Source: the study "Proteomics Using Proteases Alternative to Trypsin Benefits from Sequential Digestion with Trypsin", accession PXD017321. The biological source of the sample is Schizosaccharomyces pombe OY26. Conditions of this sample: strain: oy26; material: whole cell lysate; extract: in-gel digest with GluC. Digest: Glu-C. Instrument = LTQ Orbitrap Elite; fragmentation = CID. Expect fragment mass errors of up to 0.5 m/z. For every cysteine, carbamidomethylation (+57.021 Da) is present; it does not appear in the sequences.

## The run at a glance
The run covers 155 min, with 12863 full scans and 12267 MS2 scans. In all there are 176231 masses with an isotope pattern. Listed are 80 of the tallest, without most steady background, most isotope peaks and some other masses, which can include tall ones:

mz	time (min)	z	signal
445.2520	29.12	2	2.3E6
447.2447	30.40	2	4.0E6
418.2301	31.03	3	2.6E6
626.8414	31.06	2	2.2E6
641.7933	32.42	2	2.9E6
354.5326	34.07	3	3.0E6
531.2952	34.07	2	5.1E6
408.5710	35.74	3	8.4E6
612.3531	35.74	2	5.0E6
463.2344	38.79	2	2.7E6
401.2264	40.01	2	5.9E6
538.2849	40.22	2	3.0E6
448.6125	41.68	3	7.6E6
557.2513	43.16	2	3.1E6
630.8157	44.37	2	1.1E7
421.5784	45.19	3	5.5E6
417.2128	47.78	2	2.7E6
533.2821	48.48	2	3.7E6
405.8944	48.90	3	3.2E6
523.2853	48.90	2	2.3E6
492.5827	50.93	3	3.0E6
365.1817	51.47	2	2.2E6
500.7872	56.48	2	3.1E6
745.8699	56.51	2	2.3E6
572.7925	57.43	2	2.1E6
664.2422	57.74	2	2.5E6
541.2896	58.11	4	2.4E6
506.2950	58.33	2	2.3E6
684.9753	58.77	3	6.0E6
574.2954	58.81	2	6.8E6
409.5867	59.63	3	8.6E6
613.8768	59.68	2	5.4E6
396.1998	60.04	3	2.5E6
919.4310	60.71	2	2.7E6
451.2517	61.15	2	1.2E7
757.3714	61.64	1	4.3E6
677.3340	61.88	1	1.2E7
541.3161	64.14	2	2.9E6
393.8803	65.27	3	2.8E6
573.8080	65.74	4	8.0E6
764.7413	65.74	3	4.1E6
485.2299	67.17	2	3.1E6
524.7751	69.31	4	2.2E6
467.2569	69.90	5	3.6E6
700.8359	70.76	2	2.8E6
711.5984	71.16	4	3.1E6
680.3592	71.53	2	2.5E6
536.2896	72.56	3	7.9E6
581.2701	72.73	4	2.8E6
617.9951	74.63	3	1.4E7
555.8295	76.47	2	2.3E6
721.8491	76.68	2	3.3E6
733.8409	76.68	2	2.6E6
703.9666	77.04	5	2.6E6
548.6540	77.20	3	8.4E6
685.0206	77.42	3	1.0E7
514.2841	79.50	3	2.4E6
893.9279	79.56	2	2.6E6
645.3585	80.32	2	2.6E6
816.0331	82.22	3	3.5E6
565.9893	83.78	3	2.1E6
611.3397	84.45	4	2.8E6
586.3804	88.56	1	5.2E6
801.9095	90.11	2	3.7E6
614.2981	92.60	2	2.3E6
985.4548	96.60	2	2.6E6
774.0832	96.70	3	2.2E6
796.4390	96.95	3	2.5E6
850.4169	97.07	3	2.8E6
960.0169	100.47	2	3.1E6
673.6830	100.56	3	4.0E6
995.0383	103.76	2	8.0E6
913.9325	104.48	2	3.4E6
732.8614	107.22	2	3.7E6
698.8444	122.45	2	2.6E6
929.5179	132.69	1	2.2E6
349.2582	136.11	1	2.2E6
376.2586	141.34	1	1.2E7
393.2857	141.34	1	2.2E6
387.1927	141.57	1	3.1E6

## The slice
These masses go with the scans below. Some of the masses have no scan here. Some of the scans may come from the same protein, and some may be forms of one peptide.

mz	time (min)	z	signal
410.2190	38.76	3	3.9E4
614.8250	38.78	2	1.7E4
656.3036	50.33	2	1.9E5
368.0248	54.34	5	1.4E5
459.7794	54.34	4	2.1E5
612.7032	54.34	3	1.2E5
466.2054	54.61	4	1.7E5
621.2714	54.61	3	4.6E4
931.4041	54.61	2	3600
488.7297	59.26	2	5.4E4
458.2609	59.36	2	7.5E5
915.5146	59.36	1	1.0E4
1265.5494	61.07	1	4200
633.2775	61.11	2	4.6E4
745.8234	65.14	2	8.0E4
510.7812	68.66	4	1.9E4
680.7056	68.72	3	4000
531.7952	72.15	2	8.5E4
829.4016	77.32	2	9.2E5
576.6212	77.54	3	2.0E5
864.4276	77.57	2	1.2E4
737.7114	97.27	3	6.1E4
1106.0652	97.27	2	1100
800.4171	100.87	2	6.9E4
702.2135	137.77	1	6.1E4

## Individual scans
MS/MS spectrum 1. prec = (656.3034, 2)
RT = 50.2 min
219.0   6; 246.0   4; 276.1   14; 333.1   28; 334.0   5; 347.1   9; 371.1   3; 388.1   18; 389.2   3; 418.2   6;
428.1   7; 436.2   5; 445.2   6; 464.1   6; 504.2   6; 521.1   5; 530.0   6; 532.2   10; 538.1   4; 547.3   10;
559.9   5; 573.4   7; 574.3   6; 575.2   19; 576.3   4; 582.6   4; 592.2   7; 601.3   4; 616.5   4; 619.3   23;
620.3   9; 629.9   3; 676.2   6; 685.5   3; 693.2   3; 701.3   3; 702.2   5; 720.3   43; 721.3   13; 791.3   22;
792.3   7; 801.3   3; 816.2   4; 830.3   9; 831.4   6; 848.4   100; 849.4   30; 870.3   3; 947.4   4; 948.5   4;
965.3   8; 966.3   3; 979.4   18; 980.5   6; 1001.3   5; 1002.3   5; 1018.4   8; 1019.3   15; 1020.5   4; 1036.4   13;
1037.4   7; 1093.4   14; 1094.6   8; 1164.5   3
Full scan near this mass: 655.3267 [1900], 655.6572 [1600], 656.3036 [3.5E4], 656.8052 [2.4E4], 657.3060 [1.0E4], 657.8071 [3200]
Peaks accounted for: 276.1 -> y2 +KE | 347.1 -> y3 +A | 418.2 -> y4 +A | 532.2 -> y5 +N | 619.3 -> y6 +S | 720.3 -> y7 +T | 791.3 -> y8 +A | 848.4 -> y9 +G | 979.4 -> y10 +M | 1093.4 -> y11 +N | 547.3 -> y11^2 | 219.0 -> b2 +FA | 333.1 -> b3 +N | 464.1 -> b4 +M | 521.1 -> b5 +G | 592.2 -> b6 +A | 693.2 -> b7 +T | 965.3 -> b10 +SNA | 1036.4 -> b11 +A | 601.3 -> y6-H2O | 702.2 -> y7-H2O | 830.3 -> y9-H2O | 504.2 -> b5-NH3 | 575.2 -> b6-NH3 | 676.2 -> b7-NH3 | 947.4 -> b10-H2O | 1018.4 -> b11-H2O | 1019.3 -> b11-NH3 | 436.2 -> a4 | 576.3 -> b6-NH3 iso1 | 620.3 -> y6 iso1 | 721.3 -> y7 iso1 | 792.3 -> y8 iso1 | 849.4 -> y9 iso1 | 966.3 -> b10 iso1 | 980.5 -> y10 iso1 | 1020.5 -> b11-NH3 iso1 | 1037.4 -> b11 iso1
Best candidate: FANMGATSNAAKE
Probability: 99%

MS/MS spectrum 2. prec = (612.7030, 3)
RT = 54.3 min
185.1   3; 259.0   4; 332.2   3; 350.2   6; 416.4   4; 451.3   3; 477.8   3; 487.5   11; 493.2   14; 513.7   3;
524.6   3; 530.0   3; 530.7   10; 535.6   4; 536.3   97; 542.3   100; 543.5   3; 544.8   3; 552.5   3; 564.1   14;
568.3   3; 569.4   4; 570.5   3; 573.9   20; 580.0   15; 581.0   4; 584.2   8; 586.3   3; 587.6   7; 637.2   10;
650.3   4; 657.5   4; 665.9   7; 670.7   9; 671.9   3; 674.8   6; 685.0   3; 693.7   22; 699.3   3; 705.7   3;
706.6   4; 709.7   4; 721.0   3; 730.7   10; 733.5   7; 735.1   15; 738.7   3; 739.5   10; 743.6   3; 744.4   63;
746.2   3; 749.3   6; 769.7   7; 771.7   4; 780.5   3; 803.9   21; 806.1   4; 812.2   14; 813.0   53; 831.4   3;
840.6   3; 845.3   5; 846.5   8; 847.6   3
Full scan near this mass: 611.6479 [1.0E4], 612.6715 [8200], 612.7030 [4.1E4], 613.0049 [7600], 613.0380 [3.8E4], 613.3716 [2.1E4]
Peaks accounted for: 733.5 -> y6 | 846.5 -> y7 +L | 637.2 -> y11^2 | 693.7 -> y12^2 +L | 744.4 -> y13^2 +T | 813.0 -> y14^2 +H | 542.3 -> y14^3 | 580.0 -> y15^3 +L | 350.2 -> b3 +VLH | 451.3 -> b4 +T | 735.1 -> y13-H2O^2 | 536.3 -> y14-H2O^3 or a5 | 564.1 -> b15^3 or b5 | 847.6 -> y7 iso1
Best candidate: VLHTLVAQKLKKSIEE
Probability: 99%

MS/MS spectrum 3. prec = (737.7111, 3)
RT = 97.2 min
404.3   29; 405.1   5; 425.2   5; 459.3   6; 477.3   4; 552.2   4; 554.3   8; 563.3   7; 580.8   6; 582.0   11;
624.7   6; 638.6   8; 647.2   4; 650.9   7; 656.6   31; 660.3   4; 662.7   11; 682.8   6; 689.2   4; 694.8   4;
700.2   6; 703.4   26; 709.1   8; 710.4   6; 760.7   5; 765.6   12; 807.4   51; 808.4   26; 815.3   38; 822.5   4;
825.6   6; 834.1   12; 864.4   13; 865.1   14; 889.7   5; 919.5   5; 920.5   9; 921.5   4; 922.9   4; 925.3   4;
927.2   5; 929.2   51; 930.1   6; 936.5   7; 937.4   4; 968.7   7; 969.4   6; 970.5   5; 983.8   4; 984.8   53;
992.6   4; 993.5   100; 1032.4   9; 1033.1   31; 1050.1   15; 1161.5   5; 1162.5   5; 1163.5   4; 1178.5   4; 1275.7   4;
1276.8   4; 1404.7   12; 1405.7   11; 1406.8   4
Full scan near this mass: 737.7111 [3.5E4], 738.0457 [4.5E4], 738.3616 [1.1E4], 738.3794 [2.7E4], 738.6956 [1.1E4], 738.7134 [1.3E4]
Peaks accounted for: 563.3 -> y5 | 710.4 -> y6 +F | 807.4 -> y7 +P | 404.3 -> y7^2 | 936.5 -> y8 +E | 709.1 -> y12^2 | 765.6 -> y13^2 +I | 815.3 -> y14^2 +V | 864.4 -> y15^2 +V | 929.2 -> y16^2 +E | 993.5 -> y17^2 +Q | 662.7 -> y17^3 | 582.0 -> b10^2 | 1275.7 -> b11 +L | 638.6 -> b11^2 | 1404.7 -> b12 +E | 703.4 -> b12^2 | 889.7 -> b15^2 +PFE | 925.3 -> b16^2 +A | 968.7 -> b17^2 +S | 1032.4 -> b18^2 or y9-NH3 | 808.4 -> y7 iso1 | 937.4 -> y8 iso1 | 1276.8 -> b11 iso1 | 1405.7 -> b12 iso1
Best candidate: LLQEVVIDHDLEPFEASKE
Probability: 99%

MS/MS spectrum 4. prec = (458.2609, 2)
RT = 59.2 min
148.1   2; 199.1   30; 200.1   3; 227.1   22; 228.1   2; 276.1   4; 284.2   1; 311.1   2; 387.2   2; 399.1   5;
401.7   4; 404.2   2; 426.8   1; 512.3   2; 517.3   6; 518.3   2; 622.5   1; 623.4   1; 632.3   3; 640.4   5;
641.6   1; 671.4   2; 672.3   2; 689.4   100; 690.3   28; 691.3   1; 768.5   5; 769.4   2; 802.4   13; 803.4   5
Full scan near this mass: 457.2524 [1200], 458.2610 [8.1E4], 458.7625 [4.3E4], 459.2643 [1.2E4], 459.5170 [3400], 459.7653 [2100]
Peaks accounted for: 148.1 -> y1 +E | 276.1 -> y2 +K | 404.2 -> y3 +Q | 517.3 -> y4 +L | 632.3 -> y5 +D | 689.4 -> y6 +G | 802.4 -> y7 +L | 401.7 -> y7^2 | 227.1 -> b2 +IL | 284.2 -> b3 +G | 399.1 -> b4 +D | 512.3 -> b5 +L | 640.4 -> b6 +Q | 768.5 -> b7 +K | 671.4 -> y6-H2O | 199.1 -> a2 | 518.3 -> y4 iso1 | 690.3 -> y6 iso1 | 769.4 -> b7 iso1 | 803.4 -> y7 iso1
Best candidate: ILGDLQKE
Probability: 99%

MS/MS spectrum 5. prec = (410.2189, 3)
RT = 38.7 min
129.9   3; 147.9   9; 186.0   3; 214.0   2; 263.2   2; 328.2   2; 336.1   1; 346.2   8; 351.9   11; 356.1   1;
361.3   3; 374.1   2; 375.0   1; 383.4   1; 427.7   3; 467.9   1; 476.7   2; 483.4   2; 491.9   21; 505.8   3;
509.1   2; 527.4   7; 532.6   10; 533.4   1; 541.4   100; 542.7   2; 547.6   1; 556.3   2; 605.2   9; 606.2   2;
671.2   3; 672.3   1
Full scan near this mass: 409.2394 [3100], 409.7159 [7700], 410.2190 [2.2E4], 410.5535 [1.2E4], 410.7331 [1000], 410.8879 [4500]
Peaks accounted for: 147.9 -> y1 +E | 427.7 -> b7^2 | 491.9 -> b8^2 +Q | 527.4 -> b4-H2O | 541.4 -> y9^2 or b9^2
Best candidate: FKLRHGDQVE
Probability: 95%

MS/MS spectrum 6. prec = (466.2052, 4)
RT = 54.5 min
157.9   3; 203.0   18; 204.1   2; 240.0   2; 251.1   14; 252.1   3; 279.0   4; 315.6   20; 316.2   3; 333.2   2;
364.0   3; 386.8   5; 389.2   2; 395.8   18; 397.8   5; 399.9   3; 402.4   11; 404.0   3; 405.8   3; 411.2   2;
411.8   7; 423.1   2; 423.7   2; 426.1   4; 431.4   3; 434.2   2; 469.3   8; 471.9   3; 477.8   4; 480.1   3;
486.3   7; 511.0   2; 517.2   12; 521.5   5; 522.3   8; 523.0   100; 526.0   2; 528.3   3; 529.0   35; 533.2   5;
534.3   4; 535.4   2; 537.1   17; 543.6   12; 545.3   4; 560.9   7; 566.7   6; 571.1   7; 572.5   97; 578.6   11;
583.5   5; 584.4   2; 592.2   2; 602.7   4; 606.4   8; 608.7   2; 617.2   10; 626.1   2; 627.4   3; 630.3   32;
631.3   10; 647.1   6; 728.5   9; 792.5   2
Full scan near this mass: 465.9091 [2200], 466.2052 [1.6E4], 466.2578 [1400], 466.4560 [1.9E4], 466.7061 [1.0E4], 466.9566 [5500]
Peaks accounted for: 333.2 -> y3 +KGE | 533.2 -> y5 +AE | 630.3 -> y6 +P | 315.6 -> y6^2 | 395.8 -> y7^2 +C | 578.6 -> y10^2 +IDH | 728.5 -> y12^2 +YH | 529.0 -> y13^3 +Q | 279.0 -> b2 +FM | 537.1 -> b8^2 | 617.2 -> b9^2 +C | 389.2 -> b3-H2O | 251.1 -> a2 | 572.5 -> y14^3 or b14^3 | 631.3 -> y6 iso1
Best candidate: FMQYHIDHCPAEKGE
Probability: 99%

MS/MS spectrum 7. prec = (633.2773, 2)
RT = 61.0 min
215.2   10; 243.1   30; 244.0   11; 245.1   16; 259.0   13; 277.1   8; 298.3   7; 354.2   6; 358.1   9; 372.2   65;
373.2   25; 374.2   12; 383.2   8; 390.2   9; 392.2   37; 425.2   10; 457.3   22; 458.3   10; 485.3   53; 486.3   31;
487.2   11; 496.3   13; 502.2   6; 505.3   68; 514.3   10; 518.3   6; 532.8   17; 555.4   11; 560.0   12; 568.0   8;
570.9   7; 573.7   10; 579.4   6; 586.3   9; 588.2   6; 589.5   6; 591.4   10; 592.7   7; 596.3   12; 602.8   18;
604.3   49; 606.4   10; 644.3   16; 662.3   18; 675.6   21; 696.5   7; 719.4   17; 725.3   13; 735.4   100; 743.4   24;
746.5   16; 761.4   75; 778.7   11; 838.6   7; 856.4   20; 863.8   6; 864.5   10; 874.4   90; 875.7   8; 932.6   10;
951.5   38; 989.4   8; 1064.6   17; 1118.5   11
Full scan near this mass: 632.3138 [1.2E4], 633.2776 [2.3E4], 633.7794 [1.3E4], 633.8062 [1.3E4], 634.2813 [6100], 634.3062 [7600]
Peaks accounted for: 277.1 -> y2 +EE | 392.2 -> y3 +D | 505.3 -> y4 +I | 604.3 -> y5 +V | 746.5 -> y7 +AA | 1064.6 -> y11 | 591.4 -> b8 | 662.3 -> b9 +A | 761.4 -> b10 +V | 874.4 -> b11 +I | 989.4 -> b12 +D | 1118.5 -> b13 +E | 586.3 -> y5-H2O | 358.1 -> b5-H2O | 502.2 -> b7-H2O | 644.3 -> b9-H2O | 743.4 -> b10-H2O | 856.4 -> b11-H2O
Best candidate: GGSSSGSAAVIDEE
Probability: 99%

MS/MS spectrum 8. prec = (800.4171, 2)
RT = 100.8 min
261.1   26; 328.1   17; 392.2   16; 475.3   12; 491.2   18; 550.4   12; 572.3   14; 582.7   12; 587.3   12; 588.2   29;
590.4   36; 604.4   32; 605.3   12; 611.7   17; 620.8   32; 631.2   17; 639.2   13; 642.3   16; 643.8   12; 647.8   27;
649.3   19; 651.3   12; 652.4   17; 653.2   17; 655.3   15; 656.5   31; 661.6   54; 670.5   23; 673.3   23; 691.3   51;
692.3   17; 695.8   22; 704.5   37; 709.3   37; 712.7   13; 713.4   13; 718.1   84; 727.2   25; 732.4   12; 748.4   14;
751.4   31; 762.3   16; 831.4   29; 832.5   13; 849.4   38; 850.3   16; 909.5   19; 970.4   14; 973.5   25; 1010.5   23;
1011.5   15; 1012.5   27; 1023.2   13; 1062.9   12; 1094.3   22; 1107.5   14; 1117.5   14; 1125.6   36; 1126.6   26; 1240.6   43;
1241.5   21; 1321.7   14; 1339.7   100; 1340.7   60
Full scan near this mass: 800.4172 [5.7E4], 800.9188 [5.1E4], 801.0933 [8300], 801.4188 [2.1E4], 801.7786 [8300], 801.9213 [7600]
Peaks accounted for: 261.1 -> y2 +LE | 475.3 -> y4 +DV | 588.2 -> y5 +L | 751.4 -> y6 +Y | 909.5 -> y8 +GT | 1010.5 -> y9 +T | 590.4 -> b5 | 691.3 -> b6 +T | 748.4 -> b7 +G | 849.4 -> b8 +T | 1012.5 -> b9 +Y | 1125.6 -> b10 +L | 1240.6 -> b11 +D | 620.8 -> b11^2 | 1339.7 -> b12 +V | 572.3 -> b5-H2O | 673.3 -> b6-H2O | 831.4 -> b8-H2O | 1107.5 -> b10-H2O | 1321.7 -> b12-H2O or y12-NH3 | 692.3 -> b6 iso1 | 832.5 -> b8-H2O iso1 | 850.3 -> b8 iso1 | 1011.5 -> y9 iso1 | 1126.6 -> b10 iso1 | 1241.5 -> b11 iso1 | 1340.7 -> b12 iso1
Best candidate: FNKSLTGTYLDVLE
Probability: 99%

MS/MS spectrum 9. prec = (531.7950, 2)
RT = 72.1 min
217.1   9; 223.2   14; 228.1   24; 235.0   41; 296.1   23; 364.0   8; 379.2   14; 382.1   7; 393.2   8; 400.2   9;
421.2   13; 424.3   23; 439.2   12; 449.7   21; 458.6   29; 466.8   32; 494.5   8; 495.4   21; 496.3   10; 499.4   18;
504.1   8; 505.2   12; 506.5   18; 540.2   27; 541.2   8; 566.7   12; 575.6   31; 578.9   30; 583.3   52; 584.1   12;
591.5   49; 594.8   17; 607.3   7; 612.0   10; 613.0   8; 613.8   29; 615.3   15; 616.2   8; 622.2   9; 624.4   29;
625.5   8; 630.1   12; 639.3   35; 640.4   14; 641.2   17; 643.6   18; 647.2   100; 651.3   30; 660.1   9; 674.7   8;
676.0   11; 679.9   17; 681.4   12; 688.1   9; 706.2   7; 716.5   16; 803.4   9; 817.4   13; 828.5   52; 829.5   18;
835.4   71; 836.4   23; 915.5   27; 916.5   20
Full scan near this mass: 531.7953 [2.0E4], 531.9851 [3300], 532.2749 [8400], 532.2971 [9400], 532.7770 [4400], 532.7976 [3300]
Peaks accounted for: 235.0 -> y2 +SE | 382.1 -> y3 +F | 439.2 -> y4 +G | 540.2 -> y5 +T | 639.3 -> y6 +V | 835.4 -> y8 +PV | 228.1 -> b2 +KV | 424.3 -> b4 +PV | 624.4 -> b6 +VT | 681.4 -> b7 +G | 828.5 -> b8 +F | 915.5 -> b9 +S | 421.2 -> y4-H2O | 817.4 -> y8-H2O | 607.3 -> b6-NH3 | 541.2 -> y5 iso1 | 625.5 -> b6 iso1 | 640.4 -> y6 iso1 | 829.5 -> b8 iso1 | 836.4 -> y8 iso1
Best candidate: KVPVVTGFSE
Probability: 99%

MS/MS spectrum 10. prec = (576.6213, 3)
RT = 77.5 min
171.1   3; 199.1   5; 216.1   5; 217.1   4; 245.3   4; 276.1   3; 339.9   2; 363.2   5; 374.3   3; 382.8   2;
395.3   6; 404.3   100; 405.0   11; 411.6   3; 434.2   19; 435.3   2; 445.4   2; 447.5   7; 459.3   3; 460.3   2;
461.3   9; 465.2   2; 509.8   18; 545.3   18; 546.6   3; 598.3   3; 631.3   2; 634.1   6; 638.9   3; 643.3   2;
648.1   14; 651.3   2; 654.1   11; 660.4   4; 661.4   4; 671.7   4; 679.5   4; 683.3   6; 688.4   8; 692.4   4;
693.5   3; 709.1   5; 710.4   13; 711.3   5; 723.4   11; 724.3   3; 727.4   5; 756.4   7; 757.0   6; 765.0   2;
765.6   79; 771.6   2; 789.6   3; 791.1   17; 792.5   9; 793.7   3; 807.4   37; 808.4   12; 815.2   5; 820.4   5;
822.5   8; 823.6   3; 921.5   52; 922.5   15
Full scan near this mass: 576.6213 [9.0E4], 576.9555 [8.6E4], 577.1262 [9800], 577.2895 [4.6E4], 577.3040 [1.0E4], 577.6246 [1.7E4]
Compared with scan 3, the neutral mass is about 483.27 Da lighter. Recurring here: that scan's y6, y7, y7^2 and y13^2. Shifted by that mass, divided by the ion's charge: that scan's b11 to 792.5 (b7 here), b12 to 921.5 (b8 here), b12^2 to 461.3 (b8^2 here), b15^2 to 648.1 (b11^2 here), b16^2 to 683.3 (b12^2 here).
Peaks accounted for: 276.1 -> y2 +KE | 363.2 -> y3 +S | 434.2 -> y4 +A | 710.4 -> y6 +FE | 807.4 -> y7 +P | 404.3 -> y7^2 | 765.6 -> y13^2 | 199.1 -> b2 +VV | 679.5 -> b6 | 792.5 -> b7 +L | 921.5 -> b8 +E | 461.3 -> b8^2 | 509.8 -> b9^2 +P | 648.1 -> b11^2 +FE | 683.3 -> b12^2 +A | 791.1 -> b14^2 +SK | 545.3 -> y5-H2O | 692.4 -> y6-H2O | 435.3 -> y4 iso1 | 711.3 -> y6 iso1 | 808.4 -> y7 iso1 | 922.5 -> b8 iso1
Best candidate: VVIDHDLEPFEASKE
Probability: 99%

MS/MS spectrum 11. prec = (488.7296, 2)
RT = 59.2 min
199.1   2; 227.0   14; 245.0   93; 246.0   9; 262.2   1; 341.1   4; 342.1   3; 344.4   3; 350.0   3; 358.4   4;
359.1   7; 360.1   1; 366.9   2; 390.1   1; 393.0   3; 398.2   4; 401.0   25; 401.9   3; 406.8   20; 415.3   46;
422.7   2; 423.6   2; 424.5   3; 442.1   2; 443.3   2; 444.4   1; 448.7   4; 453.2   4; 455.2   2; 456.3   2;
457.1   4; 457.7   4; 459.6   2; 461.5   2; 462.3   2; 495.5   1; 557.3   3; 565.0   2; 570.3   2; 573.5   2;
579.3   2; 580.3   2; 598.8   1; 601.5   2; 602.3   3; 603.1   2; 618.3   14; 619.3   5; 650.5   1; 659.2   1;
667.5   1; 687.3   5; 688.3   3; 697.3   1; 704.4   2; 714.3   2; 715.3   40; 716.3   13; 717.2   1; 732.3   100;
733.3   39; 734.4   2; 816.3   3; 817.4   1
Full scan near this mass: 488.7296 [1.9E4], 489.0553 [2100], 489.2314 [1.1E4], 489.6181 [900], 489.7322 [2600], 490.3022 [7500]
Peaks accounted for: 245.0 -> y2 +PE | 359.1 -> y3 +N | 579.3 -> y5 +GY | 716.3 -> y6 +H | 398.2 -> b3 +LFH | 618.3 -> b5 +GY | 732.3 -> b6 +N | 415.3 -> b7^2 +P | 227.0 -> y2-H2O | 341.1 -> y3-H2O | 714.3 -> b6-H2O | 715.3 -> b6-NH3 | 360.1 -> y3 iso1 | 619.3 -> b5 iso1 | 717.2 -> y6 iso1 | 733.3 -> b6 iso1
Best candidate: LFHGYNPE
Probability: 99%

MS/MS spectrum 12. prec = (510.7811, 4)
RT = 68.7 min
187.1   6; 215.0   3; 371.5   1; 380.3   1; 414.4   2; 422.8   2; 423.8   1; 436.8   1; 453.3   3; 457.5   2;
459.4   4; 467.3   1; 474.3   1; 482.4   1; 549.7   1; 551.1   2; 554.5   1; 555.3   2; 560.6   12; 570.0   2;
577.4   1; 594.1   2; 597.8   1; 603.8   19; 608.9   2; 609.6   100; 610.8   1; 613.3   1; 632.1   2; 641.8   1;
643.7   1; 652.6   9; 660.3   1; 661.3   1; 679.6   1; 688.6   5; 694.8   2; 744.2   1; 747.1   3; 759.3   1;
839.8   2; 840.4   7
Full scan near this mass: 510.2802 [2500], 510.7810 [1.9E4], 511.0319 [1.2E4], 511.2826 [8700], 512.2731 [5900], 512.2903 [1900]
Peaks accounted for: 215.0 -> b2 +TI | 652.6 -> b11-H2O^2 | 187.1 -> a2 | 603.8 -> y15-NH3^3 or y15-H2O^3 | 609.6 -> y15^3 or y10^2
Best candidate: TIPFLHIRKKSVDGNWE
Probability: 90%

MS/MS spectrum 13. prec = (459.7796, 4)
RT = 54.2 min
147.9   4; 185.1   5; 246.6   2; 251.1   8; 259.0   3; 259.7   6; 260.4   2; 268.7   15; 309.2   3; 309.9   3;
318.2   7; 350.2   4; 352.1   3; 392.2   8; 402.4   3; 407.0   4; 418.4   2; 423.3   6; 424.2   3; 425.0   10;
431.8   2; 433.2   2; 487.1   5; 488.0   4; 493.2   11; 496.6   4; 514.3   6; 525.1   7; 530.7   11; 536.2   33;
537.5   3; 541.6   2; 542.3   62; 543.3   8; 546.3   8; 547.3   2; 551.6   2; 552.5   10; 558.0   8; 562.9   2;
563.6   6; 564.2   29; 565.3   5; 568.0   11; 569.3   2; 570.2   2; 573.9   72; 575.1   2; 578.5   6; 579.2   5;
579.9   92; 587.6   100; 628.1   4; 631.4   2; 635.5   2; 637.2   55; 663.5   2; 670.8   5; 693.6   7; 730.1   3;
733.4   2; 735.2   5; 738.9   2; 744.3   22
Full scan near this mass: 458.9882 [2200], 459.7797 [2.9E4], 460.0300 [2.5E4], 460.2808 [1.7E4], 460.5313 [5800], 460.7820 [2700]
The same neutral mass as scan 2, at another charge and at about the same time. Shared peaks include that scan's b3, y11^2, y12^2, y13^2, y14^3 and y15^3.
Peaks accounted for: 147.9 -> y1 +E | 587.6 -> y10^2 | 637.2 -> y11^2 +V | 425.0 -> y11^3 | 693.6 -> y12^2 +L | 744.3 -> y13^2 +T | 542.3 -> y14^3 +H | 579.9 -> y15^3 +L | 350.2 -> b3 +VLH | 564.2 -> b5 +TL | 663.5 -> b6 +V | 185.1 -> a2 | 558.0 -> b15-H2O^3 or b15-NH3^3 | 565.3 -> b5 iso1
Best candidate: VLHTLVAQKLKKSIEE
Probability: 99%

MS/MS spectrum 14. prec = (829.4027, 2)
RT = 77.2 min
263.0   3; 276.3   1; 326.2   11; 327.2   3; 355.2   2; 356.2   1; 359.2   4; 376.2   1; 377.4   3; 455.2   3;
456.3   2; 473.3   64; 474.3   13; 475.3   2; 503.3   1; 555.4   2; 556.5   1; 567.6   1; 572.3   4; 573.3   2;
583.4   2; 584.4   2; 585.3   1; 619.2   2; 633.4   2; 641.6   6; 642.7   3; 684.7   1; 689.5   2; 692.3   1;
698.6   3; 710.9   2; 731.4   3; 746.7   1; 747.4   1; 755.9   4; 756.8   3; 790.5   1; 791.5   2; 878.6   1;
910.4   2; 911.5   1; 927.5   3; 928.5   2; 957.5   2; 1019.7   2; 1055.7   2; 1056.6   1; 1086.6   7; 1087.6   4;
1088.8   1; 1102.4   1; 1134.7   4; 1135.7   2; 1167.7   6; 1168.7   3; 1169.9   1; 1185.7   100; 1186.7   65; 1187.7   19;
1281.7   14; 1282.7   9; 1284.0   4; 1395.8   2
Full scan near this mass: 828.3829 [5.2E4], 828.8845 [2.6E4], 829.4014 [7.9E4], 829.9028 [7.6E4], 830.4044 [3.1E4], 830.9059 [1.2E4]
Peaks accounted for: 263.0 -> y2 +DE | 376.2 -> y3 +L | 473.3 -> y4 +P | 572.3 -> y5 +V | 927.5 -> y8 +PEE | 1055.7 -> y9 +K | 1281.7 -> y11 +PE | 377.4 -> b4 | 474.3 -> b5 +P | 731.4 -> b7 +EK | 957.5 -> b9 +PE | 1086.6 -> b10 +E | 1185.7 -> b11 +V | 455.2 -> y4-H2O | 359.2 -> b4-H2O | 475.3 -> b5 iso1 | 573.3 -> y5 iso1 | 928.5 -> y8 iso1 | 1056.6 -> y9 iso1 | 1087.6 -> b10 iso1 | 1186.7 -> b11 iso1
Best candidate: FGATPEKPEEVPLDE
Probability: 99%

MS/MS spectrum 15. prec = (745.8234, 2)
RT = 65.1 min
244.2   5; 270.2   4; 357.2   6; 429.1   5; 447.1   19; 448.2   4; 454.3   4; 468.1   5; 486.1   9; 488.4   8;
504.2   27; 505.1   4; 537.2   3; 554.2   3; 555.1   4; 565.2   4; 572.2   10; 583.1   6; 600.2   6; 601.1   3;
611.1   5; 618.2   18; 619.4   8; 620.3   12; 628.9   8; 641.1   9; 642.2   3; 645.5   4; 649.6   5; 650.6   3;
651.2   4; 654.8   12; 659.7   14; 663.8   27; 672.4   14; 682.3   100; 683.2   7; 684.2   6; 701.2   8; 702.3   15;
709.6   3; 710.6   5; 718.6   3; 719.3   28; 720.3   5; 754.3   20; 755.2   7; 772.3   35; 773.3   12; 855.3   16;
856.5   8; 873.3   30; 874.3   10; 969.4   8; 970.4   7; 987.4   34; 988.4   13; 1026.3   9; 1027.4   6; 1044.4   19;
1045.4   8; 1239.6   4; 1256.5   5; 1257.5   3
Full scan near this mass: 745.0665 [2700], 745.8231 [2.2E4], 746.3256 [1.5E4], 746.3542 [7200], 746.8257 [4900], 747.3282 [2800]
Peaks accounted for: 447.1 -> y4 | 504.2 -> y5 +G | 618.2 -> y6 +N | 719.3 -> y7 +T | 659.7 -> y12^2 | 572.2 -> b5 | 772.3 -> b7 +SI | 873.3 -> b8 +T | 987.4 -> b9 +N | 1044.4 -> b10 +G | 1256.5 -> b12 +PD | 672.4 -> b13^2 +S | 429.1 -> y4-H2O | 486.1 -> y5-H2O | 600.2 -> y6-H2O | 701.2 -> y7-H2O | 702.3 -> y7-NH3 | 554.2 -> b5-H2O | 641.1 -> b6-H2O | 754.3 -> b7-H2O | 855.3 -> b8-H2O | 969.4 -> b9-H2O | 1026.3 -> b10-H2O | 1239.6 -> b12-NH3 | 448.2 -> y4 iso1 | 505.1 -> y5 iso1 | 619.4 -> y6 iso1 | 720.3 -> y7 iso1 | 755.2 -> b7-H2O iso1 | 773.3 -> b7 iso1 | 874.3 -> b8 iso1 | 988.4 -> b9 iso1 | 1045.4 -> b10 iso1 | 1257.5 -> b12 iso1
Best candidate: TAFDHSITNGPDSE
Probability: 99%

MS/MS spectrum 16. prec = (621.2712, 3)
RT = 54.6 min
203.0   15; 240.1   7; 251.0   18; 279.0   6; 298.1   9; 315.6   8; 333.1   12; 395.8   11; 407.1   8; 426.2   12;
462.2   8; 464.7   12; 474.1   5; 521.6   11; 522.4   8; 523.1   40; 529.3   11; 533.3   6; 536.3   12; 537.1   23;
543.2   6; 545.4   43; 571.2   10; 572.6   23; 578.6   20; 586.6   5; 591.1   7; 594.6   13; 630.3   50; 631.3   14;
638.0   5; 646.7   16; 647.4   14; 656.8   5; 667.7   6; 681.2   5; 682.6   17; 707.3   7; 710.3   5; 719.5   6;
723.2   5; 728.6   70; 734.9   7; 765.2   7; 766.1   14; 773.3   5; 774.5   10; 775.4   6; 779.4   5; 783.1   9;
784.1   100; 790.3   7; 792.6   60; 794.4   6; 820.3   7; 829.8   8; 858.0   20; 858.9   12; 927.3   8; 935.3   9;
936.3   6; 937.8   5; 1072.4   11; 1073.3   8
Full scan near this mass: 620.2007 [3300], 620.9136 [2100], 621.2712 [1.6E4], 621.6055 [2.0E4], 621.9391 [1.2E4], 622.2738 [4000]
The same neutral mass as scan 6, at another charge and at about the same time. The peaks in common include scan 6's b8^2, y3, y5, y6, y6^2, y7^2, y10^2 and y12^2.
Peaks accounted for: 333.1 -> y3 +KGE | 462.2 -> y4 +E | 533.3 -> y5 +A | 630.3 -> y6 +P | 315.6 -> y6^2 | 790.3 -> y7 +C | 395.8 -> y7^2 | 927.3 -> y8 +H | 464.7 -> y8^2 | 521.6 -> y9^2 +D | 578.6 -> y10^2 +I | 646.7 -> y11^2 +H | 728.6 -> y12^2 +Y | 792.6 -> y13^2 +Q | 279.0 -> b2 +FM | 407.1 -> b3 +Q | 707.3 -> b5 +YH | 820.3 -> b6 +I | 935.3 -> b7 +D | 1072.4 -> b8 +H | 537.1 -> b8^2 | 765.2 -> b12^2 | 251.0 -> a2 | 572.6 -> y14^3 or b14^3 | 858.0 -> y14^2 or b14^2 | 631.3 -> y6 iso1 | 936.3 -> b7 iso1 | 1073.3 -> b8 iso1
Best candidate: FMQYHIDHCPAEKGE
Probability: 99%

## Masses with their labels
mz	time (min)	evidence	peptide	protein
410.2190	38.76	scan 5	FKLRHGDQVE	fas2
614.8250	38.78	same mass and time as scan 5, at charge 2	FKLRHGDQVE	fas2
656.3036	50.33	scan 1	FANMGATSNAAKE	fas2
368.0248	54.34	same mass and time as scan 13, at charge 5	VLHTLVAQKLKKSIEE	fas2
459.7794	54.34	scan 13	VLHTLVAQKLKKSIEE	fas2
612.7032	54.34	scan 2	VLHTLVAQKLKKSIEE	fas2
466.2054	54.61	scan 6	FMQYHIDHCPAEKGE	fas2
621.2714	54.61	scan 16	FMQYHIDHCPAEKGE	fas2
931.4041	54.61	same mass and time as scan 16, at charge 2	FMQYHIDHCPAEKGE	fas2
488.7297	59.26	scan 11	LFHGYNPE	fas2
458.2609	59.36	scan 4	ILGDLQKE	fas2
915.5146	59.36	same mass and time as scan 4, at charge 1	ILGDLQKE	fas2
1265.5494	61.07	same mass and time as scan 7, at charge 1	GGSSSGSAAVIDEE	fas2
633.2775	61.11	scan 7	GGSSSGSAAVIDEE	fas2
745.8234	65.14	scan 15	TAFDHSITNGPDSE	fas2
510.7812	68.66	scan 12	TIPFLHIRKKSVDGNWE	fas2
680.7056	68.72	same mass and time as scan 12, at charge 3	TIPFLHIRKKSVDGNWE	fas2
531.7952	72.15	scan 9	KVPVVTGFSE	fas2
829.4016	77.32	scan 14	FGATPEKPEEVPLDE	fas2
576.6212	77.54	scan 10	VVIDHDLEPFEASKE	fas2
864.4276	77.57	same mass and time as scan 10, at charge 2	VVIDHDLEPFEASKE	fas2
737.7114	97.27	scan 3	LLQEVVIDHDLEPFEASKE	fas2
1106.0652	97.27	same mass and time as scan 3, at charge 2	LLQEVVIDHDLEPFEASKE	fas2
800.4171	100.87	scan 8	FNKSLTGTYLDVLE	fas2
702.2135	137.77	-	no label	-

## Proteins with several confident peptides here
- Scans 1, 2, 3, 4, 5, 6, 7, 8, 9, 10, 11, 12, 13, 14, 15 and 16: 14 peptides of Fatty acid synthase subunit alpha (fas2, Q10289). These scans cover residues 150-165, 186-208, 309-322, 446-460, 594-624, 919-932, 973-982, 1067-1074, 1078-1096, 1101-1110 and 1300-1312 of its 1842 residues.